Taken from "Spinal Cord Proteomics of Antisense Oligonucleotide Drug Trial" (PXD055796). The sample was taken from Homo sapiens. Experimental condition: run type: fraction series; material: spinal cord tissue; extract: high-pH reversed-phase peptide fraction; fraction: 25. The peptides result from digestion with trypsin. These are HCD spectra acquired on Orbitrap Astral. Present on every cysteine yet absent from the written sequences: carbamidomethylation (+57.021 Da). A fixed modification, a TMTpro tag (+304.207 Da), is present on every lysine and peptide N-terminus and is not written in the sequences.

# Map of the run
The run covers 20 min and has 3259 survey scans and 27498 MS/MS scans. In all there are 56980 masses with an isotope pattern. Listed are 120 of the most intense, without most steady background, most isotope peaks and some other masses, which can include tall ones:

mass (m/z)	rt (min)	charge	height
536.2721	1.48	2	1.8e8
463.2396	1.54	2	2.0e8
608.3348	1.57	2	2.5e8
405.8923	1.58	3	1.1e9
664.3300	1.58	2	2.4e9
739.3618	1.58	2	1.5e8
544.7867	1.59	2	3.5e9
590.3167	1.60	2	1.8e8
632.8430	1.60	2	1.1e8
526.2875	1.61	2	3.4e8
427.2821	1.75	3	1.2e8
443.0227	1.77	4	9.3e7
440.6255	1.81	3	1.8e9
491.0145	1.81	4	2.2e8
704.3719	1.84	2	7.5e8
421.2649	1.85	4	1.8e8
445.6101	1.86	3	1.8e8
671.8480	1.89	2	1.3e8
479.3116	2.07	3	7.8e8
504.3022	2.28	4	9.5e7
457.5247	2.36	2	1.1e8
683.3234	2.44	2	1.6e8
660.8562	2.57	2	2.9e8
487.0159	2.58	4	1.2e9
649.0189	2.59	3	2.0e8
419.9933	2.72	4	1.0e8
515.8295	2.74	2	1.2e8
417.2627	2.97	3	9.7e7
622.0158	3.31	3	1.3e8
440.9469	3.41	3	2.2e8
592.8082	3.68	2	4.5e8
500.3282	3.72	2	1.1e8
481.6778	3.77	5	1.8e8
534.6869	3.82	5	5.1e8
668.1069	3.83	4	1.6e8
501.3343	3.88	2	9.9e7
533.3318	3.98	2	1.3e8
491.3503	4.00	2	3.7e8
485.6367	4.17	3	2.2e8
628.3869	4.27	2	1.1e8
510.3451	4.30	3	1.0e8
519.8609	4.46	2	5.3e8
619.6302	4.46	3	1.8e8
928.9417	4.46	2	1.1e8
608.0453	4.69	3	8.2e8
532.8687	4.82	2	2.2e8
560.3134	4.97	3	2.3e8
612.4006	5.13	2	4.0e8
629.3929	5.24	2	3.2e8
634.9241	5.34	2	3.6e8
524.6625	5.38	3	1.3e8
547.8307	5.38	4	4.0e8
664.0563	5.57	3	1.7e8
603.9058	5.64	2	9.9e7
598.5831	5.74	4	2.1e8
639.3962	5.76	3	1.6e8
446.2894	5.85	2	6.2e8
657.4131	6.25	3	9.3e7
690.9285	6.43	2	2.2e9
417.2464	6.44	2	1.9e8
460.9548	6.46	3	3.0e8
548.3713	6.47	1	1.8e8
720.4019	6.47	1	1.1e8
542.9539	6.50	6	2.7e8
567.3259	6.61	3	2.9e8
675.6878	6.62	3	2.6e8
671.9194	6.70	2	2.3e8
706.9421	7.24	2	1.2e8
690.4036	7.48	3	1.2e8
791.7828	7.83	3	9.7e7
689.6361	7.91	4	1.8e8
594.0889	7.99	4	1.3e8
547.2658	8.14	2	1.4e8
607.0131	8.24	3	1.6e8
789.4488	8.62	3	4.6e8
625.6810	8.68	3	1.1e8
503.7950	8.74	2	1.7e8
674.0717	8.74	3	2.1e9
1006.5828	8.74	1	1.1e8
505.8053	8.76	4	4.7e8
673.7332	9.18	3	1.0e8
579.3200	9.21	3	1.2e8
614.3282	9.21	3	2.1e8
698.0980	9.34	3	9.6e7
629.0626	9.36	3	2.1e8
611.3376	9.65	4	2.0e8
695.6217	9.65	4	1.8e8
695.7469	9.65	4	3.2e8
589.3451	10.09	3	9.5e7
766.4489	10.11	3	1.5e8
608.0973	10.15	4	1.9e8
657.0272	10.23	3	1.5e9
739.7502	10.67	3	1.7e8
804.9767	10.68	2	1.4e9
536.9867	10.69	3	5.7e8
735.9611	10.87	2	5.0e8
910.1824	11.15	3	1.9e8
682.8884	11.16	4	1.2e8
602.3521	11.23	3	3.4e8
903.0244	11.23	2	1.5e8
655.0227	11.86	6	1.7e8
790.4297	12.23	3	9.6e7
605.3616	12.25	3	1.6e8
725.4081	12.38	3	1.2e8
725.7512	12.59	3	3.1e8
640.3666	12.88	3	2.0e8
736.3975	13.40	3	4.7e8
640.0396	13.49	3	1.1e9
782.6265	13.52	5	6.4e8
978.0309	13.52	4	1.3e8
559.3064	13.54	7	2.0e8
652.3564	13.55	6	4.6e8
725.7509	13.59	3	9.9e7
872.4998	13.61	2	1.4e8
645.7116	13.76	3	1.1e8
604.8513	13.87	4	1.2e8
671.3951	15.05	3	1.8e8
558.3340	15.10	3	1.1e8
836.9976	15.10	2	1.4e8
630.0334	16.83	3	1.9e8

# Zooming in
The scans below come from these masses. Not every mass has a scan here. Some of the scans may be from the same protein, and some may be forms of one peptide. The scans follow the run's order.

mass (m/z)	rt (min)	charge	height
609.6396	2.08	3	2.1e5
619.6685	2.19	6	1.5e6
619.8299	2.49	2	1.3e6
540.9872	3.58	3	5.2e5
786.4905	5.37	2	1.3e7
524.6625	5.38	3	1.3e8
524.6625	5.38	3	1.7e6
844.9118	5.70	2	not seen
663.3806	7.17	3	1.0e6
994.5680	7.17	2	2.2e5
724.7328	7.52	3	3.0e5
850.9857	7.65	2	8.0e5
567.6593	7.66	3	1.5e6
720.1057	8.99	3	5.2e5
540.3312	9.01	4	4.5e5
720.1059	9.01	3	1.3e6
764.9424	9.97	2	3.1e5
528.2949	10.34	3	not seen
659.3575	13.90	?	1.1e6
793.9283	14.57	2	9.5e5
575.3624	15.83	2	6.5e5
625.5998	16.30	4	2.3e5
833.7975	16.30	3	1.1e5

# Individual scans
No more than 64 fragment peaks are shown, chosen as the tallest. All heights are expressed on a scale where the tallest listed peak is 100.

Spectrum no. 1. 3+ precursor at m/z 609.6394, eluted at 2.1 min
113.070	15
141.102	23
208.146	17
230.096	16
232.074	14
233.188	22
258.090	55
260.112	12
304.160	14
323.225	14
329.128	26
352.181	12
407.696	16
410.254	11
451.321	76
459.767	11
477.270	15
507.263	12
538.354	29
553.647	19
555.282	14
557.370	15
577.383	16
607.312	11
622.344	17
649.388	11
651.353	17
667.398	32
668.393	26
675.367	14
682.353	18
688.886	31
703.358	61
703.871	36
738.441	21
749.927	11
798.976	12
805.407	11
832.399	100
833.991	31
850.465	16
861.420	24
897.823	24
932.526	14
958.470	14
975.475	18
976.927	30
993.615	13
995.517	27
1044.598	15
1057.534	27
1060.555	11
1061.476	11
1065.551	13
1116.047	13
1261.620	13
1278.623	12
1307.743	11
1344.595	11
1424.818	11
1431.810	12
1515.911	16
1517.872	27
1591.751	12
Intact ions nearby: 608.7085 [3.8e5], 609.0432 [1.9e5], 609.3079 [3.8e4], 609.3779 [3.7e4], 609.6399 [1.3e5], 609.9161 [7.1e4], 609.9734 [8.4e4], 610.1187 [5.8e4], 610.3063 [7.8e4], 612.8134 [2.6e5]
Candidate: DGPEEPCAESK
Assignment confidence: 0.99
Peak assignments:
* 329.128 = internal-PCA
* 451.321 = y1
* 477.270 = b2
* 538.354 = y2
* 649.388 = y3-H2O
* 667.398 = y3
* 675.367 = a4
* 703.358 = b4
* 738.441 = y4
* 832.399 = b5
* 995.517 = y6

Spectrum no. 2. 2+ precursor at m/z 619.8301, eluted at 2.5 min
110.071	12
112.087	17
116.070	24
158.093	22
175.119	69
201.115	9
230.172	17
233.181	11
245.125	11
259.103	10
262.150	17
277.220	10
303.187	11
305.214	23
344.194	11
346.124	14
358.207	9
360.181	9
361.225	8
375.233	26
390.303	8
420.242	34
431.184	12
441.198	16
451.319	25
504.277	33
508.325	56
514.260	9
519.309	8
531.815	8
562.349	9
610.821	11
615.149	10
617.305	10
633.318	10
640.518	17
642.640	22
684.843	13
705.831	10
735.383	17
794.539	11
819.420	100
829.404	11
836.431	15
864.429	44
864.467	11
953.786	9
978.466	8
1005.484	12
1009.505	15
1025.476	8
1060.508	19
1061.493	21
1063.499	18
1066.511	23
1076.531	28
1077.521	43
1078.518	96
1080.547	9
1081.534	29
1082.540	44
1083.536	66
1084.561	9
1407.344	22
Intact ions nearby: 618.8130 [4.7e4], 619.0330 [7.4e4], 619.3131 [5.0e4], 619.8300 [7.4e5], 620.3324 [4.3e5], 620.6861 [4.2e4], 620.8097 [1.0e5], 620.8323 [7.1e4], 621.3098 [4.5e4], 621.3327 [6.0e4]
Candidate: DVSEELSR
Assignment confidence: 0.99
Peak assignments:
* 112.087 = immonium R-NH3
* 158.093 = y1-NH3
* 175.119 = y1
* 245.125 = y2-NH3
* 262.150 = y2
* 305.214 = tag ion
* 346.124 = internal-SEE
* 358.207 = y3-NH3
* 375.233 = y3
* 420.242 = b1
* 504.277 = y4
* 519.309 = b2
* 610.821 = p-H2O++
* 633.318 = y5
* 735.383 = b4
* 819.420 = y7
* 836.431 = a5
* 864.429 = b5

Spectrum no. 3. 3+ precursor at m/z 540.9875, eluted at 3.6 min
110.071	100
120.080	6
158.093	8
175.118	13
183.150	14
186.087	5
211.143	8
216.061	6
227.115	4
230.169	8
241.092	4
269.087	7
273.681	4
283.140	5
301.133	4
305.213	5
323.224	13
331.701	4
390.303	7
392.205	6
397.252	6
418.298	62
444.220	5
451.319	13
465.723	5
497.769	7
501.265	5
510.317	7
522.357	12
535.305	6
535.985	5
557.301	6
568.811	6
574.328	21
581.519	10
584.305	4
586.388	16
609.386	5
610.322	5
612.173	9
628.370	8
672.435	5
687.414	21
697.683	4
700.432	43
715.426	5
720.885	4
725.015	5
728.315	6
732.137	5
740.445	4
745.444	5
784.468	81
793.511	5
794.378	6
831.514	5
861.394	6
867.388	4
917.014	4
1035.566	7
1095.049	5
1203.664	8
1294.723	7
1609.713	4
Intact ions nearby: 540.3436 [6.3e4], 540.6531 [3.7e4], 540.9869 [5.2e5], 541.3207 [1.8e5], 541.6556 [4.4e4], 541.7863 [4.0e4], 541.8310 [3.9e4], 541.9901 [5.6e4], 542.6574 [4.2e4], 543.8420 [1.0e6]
Candidate: LPANHPLLTGQR
Assignment confidence: 0.99
Peak assignments:
* 110.071 = immonium H
* 158.093 = y1-NH3
* 175.118 = y1
* 183.150 = internal-PL-CO
* 186.087 = internal-AN
* 211.143 = internal-PL
* 283.140 = internal-PAN
* 305.213 = tag ion
* 390.303 = a1
* 418.298 = b1
* 444.220 = y4-NH3
* 535.305 = p-NH3+++
* 557.301 = y5-NH3
* 574.328 = y5
* 586.388 = b3
* 672.435 = a4
* 687.414 = y6
* 700.432 = b4
* 784.468 = y7
* 1035.566 = y9
* 1203.664 = y11

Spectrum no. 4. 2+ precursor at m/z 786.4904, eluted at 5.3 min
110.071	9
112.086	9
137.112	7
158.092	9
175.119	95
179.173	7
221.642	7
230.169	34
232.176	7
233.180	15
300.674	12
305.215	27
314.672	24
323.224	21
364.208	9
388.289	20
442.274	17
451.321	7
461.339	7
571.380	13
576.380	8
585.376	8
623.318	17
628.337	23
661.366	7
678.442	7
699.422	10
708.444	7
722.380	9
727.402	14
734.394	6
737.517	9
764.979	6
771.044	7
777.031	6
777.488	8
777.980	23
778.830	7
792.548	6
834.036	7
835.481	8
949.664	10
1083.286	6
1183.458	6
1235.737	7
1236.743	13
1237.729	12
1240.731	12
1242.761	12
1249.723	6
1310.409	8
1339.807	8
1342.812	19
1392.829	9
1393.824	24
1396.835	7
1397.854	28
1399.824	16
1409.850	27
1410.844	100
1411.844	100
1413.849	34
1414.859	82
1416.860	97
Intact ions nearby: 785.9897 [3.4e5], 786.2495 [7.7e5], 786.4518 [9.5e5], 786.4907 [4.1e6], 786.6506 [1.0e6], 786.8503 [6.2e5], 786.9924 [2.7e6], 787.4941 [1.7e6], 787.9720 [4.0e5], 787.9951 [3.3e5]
Candidate: KLVGYLDR
Assignment confidence: 0.98
Peak assignments:
* 112.086 = immonium R-NH3
* 158.092 = y1-NH3
* 175.119 = y1
* 305.215 = tag ion
* 576.380 = b5-H2O++
* 585.376 = b5++
* 623.318 = y5
* 722.380 = y6
* 737.517 = b1
* 777.488 = p-H2O++
* 777.980 = p-NH3++
* 835.481 = y7
* 949.664 = b3
* 1397.854 = b7

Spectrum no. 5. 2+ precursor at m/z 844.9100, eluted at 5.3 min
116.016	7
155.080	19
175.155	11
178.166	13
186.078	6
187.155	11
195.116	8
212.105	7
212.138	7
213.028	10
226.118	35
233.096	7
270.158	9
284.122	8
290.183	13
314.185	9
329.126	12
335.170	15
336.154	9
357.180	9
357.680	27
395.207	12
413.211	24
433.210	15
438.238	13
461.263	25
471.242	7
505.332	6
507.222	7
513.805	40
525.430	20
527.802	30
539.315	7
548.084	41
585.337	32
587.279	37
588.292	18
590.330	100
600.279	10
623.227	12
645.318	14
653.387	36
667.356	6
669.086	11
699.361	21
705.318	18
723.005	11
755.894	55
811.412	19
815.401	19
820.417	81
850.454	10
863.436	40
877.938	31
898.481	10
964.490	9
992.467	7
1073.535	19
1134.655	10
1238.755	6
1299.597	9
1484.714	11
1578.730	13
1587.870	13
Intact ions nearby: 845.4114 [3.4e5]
Candidate: no peptide assigned

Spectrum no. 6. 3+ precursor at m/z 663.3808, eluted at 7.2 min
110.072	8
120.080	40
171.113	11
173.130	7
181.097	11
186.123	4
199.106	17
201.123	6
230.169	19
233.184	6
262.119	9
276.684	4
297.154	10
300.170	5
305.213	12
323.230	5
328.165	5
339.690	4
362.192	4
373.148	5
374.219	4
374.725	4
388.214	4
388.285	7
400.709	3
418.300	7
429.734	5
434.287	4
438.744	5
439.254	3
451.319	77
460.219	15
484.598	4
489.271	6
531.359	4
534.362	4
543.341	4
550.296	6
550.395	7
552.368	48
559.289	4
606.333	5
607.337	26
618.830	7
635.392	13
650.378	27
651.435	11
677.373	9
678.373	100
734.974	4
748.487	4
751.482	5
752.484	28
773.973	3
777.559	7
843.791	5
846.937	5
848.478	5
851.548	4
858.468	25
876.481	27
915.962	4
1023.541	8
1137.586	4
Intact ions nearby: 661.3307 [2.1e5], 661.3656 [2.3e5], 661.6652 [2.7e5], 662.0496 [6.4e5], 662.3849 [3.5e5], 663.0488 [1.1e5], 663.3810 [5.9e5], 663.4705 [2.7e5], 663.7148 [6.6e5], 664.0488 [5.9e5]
Candidate: STGGAPTFNVTVTK
Assignment confidence: 0.99
Peak assignments:
* 120.080 = immonium F
* 171.113 = internal-PT-CO
* 173.130 = internal-VT-CO
* 181.097 = internal-PT-H2O
* 199.106 = internal-PT
* 201.123 = internal-VT
* 262.119 = internal-FN
* 276.684 = y2++
* 305.213 = tag ion
* 451.319 = y1
* 460.219 = internal-PTFN
* 534.362 = y2-H2O
* 552.368 = y2
* 559.289 = internal-PTFNV
* 607.337 = b4
* 650.378 = a5
* 651.435 = y3
* 678.373 = b5
* 752.484 = y4
* 848.478 = a7
* 851.548 = y5
* 858.468 = b7-H2O
* 876.481 = b7
* 1023.541 = b8
* 1137.586 = b9

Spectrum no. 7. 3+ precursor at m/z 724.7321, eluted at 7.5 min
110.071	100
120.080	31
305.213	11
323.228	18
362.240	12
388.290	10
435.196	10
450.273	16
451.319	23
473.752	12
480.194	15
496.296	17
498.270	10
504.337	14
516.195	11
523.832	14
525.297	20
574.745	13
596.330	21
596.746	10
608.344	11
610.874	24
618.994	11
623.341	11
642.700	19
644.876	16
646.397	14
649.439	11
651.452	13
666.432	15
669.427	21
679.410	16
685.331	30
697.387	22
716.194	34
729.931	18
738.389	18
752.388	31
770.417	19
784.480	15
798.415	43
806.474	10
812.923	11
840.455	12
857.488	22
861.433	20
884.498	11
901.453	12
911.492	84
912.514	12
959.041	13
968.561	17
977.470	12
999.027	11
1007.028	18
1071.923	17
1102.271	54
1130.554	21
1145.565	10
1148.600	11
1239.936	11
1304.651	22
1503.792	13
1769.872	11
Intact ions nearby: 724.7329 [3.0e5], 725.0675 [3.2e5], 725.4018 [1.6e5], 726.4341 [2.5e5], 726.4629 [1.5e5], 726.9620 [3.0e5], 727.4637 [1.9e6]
Candidate: GYCLIINNHNFAK
Assignment confidence: 0.99
Peak assignments:
* 110.071 = immonium H
* 120.080 = immonium F
* 305.213 = tag ion
* 362.240 = b1
* 451.319 = y1
* 480.194 = internal-NNHN
* 525.297 = b2
* 669.427 = y3
* 685.331 = b3
* 752.388 = b10++
* 770.417 = a4
* 798.415 = b4
* 861.433 = b12++
* 911.492 = b5
* 1148.600 = y7
* 1503.792 = b10

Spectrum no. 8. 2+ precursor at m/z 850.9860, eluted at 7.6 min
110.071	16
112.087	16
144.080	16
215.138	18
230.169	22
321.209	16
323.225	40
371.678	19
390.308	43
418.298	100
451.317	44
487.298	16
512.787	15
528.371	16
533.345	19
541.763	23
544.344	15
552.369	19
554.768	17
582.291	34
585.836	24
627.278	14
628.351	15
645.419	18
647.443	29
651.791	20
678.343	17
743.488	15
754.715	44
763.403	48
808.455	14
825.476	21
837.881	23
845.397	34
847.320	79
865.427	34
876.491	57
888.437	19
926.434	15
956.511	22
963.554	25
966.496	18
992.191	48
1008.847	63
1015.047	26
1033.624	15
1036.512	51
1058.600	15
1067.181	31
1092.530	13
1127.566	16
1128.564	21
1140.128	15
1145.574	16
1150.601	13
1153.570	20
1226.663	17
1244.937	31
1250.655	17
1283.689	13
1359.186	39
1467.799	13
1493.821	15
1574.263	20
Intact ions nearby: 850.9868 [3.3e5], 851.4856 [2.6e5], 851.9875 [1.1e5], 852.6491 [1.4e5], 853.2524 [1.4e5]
Candidate: LGCQICLTK
Assignment confidence: 0.99
Peak assignments:
* 390.308 = a1
* 418.298 = b1
* 451.317 = y1
* 552.369 = y2
* 647.443 = y3-H2O
* 763.403 = b4
* 808.455 = y4-NH3
* 825.476 = y4
* 876.491 = b5
* 1036.512 = b6
* 1226.663 = y7
* 1250.655 = b8
* 1283.689 = y8

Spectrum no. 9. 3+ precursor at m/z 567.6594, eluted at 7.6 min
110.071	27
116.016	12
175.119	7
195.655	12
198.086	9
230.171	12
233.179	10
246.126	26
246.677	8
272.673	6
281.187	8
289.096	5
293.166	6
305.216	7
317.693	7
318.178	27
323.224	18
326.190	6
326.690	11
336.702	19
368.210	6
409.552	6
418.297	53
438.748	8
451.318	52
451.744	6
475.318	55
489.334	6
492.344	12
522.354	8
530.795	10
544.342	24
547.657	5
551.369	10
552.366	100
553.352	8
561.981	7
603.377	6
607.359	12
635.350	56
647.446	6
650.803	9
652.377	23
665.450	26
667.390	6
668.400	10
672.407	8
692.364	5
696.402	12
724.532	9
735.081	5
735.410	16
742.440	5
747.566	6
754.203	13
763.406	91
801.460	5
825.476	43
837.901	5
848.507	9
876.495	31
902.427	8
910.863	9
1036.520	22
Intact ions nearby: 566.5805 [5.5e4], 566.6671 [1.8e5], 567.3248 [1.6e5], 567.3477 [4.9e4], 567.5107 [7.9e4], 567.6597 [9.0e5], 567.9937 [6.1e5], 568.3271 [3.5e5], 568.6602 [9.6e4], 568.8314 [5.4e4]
The same neutral mass as scan 8, in a different charge state and at about the same time. The peaks in common include scan 8's b1, b4, b5, b6, y1, y2 and y4.
Candidate: LGCQICLTK
Assignment confidence: 0.99
Peak assignments:
* 289.096 = internal-CQ
* 305.216 = tag ion
* 409.552 = y7+++
* 418.297 = b1
* 451.318 = y1
* 475.318 = b2
* 552.366 = y2
* 561.981 = p-NH3+++
* 607.359 = a3
* 635.350 = b3
* 665.450 = y3
* 735.410 = a4
* 763.406 = b4
* 825.476 = y4
* 876.495 = b5
* 1036.520 = b6

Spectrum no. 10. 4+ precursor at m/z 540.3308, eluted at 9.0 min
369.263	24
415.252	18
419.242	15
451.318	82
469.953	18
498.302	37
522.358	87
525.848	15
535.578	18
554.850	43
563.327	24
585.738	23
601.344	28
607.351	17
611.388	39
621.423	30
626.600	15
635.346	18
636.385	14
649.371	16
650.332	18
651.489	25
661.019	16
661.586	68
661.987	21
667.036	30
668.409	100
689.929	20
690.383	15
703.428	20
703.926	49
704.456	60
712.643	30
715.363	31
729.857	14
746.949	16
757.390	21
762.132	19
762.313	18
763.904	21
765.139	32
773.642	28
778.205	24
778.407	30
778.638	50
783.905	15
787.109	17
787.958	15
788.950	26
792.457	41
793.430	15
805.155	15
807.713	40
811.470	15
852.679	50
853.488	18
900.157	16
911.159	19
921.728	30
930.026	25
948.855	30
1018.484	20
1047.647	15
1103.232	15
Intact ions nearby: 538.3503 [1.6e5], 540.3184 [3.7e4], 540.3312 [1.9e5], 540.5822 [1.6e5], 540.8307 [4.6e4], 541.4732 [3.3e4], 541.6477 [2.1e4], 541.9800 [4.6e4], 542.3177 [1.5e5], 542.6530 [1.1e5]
Candidate: KEELLNAMVAK
Assignment confidence: 0.99
Peak assignments:
* 369.263 = b1++
* 451.318 = y1
* 498.302 = b3++
* 522.358 = y2
* 554.850 = b4++
* 611.388 = b5++
* 621.423 = y3
* 668.409 = b6++
* 703.926 = b7++

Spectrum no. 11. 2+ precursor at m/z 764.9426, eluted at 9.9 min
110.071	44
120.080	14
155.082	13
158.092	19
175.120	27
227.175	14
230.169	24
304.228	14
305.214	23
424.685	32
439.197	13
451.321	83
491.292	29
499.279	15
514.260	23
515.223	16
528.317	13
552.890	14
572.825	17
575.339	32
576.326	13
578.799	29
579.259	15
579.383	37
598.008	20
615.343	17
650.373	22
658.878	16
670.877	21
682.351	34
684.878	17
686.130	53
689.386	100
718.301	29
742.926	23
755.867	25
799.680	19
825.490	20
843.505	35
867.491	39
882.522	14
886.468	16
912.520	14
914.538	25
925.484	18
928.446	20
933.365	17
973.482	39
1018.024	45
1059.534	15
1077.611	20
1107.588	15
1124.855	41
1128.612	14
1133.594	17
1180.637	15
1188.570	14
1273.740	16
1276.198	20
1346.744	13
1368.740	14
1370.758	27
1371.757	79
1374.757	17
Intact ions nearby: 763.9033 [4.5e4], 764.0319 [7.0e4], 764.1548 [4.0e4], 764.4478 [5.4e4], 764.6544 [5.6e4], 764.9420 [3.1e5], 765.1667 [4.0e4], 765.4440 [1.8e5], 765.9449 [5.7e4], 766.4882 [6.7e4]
Candidate: FYAGTGNLLLR
Assignment confidence: 0.75
Other possibilities: none of these - 0.25
Peak assignments:
* 120.080 = immonium F
* 158.092 = y1-NH3
* 175.120 = y1
* 305.214 = tag ion
* 615.343 = b2
* 825.490 = y8-H2O
* 843.505 = y8
* 914.538 = y9
* 1077.611 = y10
* 1128.612 = b8

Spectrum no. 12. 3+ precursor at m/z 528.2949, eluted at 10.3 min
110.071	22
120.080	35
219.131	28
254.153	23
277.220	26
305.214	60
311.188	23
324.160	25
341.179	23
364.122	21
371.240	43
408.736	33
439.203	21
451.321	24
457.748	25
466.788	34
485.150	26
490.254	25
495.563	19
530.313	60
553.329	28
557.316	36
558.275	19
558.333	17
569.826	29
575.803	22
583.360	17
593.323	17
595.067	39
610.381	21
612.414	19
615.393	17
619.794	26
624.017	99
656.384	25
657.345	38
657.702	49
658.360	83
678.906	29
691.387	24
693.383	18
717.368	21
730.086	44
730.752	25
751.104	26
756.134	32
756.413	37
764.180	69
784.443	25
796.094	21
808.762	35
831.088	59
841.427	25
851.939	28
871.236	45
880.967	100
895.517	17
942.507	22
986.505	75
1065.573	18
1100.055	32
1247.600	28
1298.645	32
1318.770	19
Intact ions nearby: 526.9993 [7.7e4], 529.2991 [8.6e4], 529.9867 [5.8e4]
Candidate: FTM(+15.99)VQVWPVR
Assignment confidence: 0.90
Peak assignments:
* 120.080 = immonium F
* 305.214 = tag ion
* 371.240 = y3
* 553.329 = b2
* 557.316 = y4
* 656.384 = y5
* 784.443 = y6

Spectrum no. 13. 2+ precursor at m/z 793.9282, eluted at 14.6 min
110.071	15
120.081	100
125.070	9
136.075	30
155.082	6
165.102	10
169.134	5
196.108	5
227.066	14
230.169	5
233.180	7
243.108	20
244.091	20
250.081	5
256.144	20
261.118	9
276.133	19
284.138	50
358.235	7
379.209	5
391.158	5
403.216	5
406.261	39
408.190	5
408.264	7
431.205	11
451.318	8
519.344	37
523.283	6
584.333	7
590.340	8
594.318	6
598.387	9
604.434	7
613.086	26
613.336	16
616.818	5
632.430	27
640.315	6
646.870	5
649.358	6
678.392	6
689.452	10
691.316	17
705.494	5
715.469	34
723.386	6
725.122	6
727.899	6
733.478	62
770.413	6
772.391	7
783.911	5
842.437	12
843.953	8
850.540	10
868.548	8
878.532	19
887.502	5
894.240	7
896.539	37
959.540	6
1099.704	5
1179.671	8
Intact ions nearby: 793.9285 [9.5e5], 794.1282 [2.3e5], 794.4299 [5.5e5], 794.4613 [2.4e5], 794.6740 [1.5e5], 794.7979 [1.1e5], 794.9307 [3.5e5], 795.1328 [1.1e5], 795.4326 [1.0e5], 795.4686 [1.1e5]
Candidate: TIITYPWFQN
Assignment confidence: 0.99
Peak assignments:
* 120.081 = immonium F
* 136.075 = immonium Y
* 243.108 = y2-H2O
* 244.091 = y2-NH3
* 256.144 = internal-PW-CO
* 261.118 = y2
* 276.133 = internal-FQ
* 284.138 = internal-PW
* 391.158 = y3-NH3
* 406.261 = b1
* 408.190 = y3
* 431.205 = internal-PWF
* 519.344 = b2
* 604.434 = a3
* 632.430 = b3
* 691.316 = y5
* 715.469 = b4-H2O
* 733.478 = b4
* 868.548 = a5
* 878.532 = b5-H2O
* 896.539 = b5
* 1179.671 = b7

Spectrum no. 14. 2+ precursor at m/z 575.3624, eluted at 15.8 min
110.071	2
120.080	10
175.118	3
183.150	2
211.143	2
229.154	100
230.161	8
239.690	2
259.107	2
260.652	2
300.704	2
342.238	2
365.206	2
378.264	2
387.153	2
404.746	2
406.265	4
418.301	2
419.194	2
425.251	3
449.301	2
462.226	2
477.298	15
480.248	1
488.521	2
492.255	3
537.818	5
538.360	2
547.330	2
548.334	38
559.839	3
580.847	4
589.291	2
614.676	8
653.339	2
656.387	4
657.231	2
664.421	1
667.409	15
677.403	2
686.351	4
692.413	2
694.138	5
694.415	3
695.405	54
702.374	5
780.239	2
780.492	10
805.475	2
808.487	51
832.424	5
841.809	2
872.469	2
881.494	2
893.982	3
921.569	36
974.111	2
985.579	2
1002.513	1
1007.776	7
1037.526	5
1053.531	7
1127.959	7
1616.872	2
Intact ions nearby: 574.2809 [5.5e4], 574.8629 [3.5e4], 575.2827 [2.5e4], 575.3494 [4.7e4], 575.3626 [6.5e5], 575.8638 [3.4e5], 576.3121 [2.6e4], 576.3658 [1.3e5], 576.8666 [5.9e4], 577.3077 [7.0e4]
Candidate: TAAFLLPI
Assignment confidence: 0.50
Other possibilities: TAAFLIPL - 0.50
Peak assignments, assuming the first:
* 120.080 = immonium F
* 211.143 = y2-H2O
* 229.154 = y2
* 342.238 = y3
* 378.264 = a1
* 406.265 = b1
* 449.301 = a2
* 477.298 = b2
* 548.334 = b3
* 667.409 = a4
* 695.405 = b4
* 780.492 = a5
* 808.487 = b5
* 921.569 = b6

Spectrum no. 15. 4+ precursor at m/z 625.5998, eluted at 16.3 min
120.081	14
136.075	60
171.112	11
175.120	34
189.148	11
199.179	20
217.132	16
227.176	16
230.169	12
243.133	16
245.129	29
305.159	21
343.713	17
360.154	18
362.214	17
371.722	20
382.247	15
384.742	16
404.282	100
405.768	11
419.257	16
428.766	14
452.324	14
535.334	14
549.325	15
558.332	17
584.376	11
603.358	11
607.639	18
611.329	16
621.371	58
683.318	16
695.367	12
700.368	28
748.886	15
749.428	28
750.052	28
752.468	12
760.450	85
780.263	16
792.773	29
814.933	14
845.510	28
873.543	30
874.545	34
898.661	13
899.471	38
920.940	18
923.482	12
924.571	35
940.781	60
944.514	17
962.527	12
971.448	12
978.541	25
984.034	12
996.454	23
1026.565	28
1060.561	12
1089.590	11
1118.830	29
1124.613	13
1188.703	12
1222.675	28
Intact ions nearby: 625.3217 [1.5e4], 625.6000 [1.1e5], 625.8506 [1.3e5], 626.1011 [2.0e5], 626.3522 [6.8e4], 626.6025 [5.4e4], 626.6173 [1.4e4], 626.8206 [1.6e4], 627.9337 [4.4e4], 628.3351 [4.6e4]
Candidate: VPTTGIIEYPFDLQSVIFR
Assignment confidence: 0.90
Peak assignments:
* 120.081 = immonium F
* 136.075 = immonium Y
* 175.120 = y1
* 305.159 = y2-NH3
* 360.154 = internal-PFD
* 404.282 = b1
* 584.376 = b3-H2O
* 603.358 = y5-H2O
* 611.329 = y10++
* 621.371 = y5
* 748.886 = y12-NH3++
* 749.428 = y6
* 760.450 = b5
* 873.543 = b6
* 1124.613 = y9

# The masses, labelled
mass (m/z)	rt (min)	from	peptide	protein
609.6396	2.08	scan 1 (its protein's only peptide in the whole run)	DGPEEPCAESK	PPP1R9A (rests on one peptide)
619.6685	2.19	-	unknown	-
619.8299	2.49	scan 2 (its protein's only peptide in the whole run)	DVSEELSR	TXLNA (rests on one peptide)
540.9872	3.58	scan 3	LPANHPLLTGQR	ATP6V1A
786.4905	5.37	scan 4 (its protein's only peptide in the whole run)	KLVGYLDR	PSAP (rests on one peptide)
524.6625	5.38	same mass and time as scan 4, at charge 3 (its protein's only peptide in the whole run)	KLVGYLDR	PSAP (rests on one peptide)
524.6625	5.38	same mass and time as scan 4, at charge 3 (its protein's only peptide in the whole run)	KLVGYLDR	PSAP (rests on one peptide)
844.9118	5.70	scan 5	unknown	-
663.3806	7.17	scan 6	STGGAPTFNVTVTK	PFN1
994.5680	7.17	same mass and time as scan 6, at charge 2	STGGAPTFNVTVTK	PFN1
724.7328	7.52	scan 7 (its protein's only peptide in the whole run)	GYCLIINNHNFAK	CASP8 (rests on one peptide)
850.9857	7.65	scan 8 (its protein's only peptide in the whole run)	LGCQICLTK	FDX1 (rests on one peptide)
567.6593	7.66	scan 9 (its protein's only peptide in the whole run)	LGCQICLTK	FDX1 (rests on one peptide)
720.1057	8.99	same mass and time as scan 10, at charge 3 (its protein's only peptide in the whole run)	KEELLNAMVAK	CORO7 (rests on one peptide)
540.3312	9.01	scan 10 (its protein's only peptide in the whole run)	KEELLNAMVAK	CORO7 (rests on one peptide)
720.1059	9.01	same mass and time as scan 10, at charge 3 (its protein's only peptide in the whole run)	KEELLNAMVAK	CORO7 (rests on one peptide)
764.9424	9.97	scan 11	FYAGTGNLLLR (uncertain)	COPA, if the peptide is right
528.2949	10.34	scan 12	FTM(+15.99)VQVWPVR	ATP6V1A
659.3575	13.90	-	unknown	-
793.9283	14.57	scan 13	TIITYPWFQN	GNAQ (or a close relative)
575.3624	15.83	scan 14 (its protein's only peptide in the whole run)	TAAFLLPI (I or L uncertain)	DDX3X (or a close relative) (rests on one peptide)
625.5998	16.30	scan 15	VPTTGIIEYPFDLQSVIFR	GNAQ
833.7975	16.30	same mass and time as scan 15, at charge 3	VPTTGIIEYPFDLQSVIFR	GNAQ

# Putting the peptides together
- Scans 3 and 12: 2 peptides of V-type proton ATPase catalytic subunit A (ATP6V1A, P38606). These scans cover residues 203-212 and 221-232 of its 617 residues.
- Scans 13 and 15: 2 peptides of Guanine nucleotide-binding protein G(q) subunit alpha (GNAQ, P50148). These scans cover residues 184-202 and 257-266 of its 359 residues. 1 of the peptides could also come from a close relative.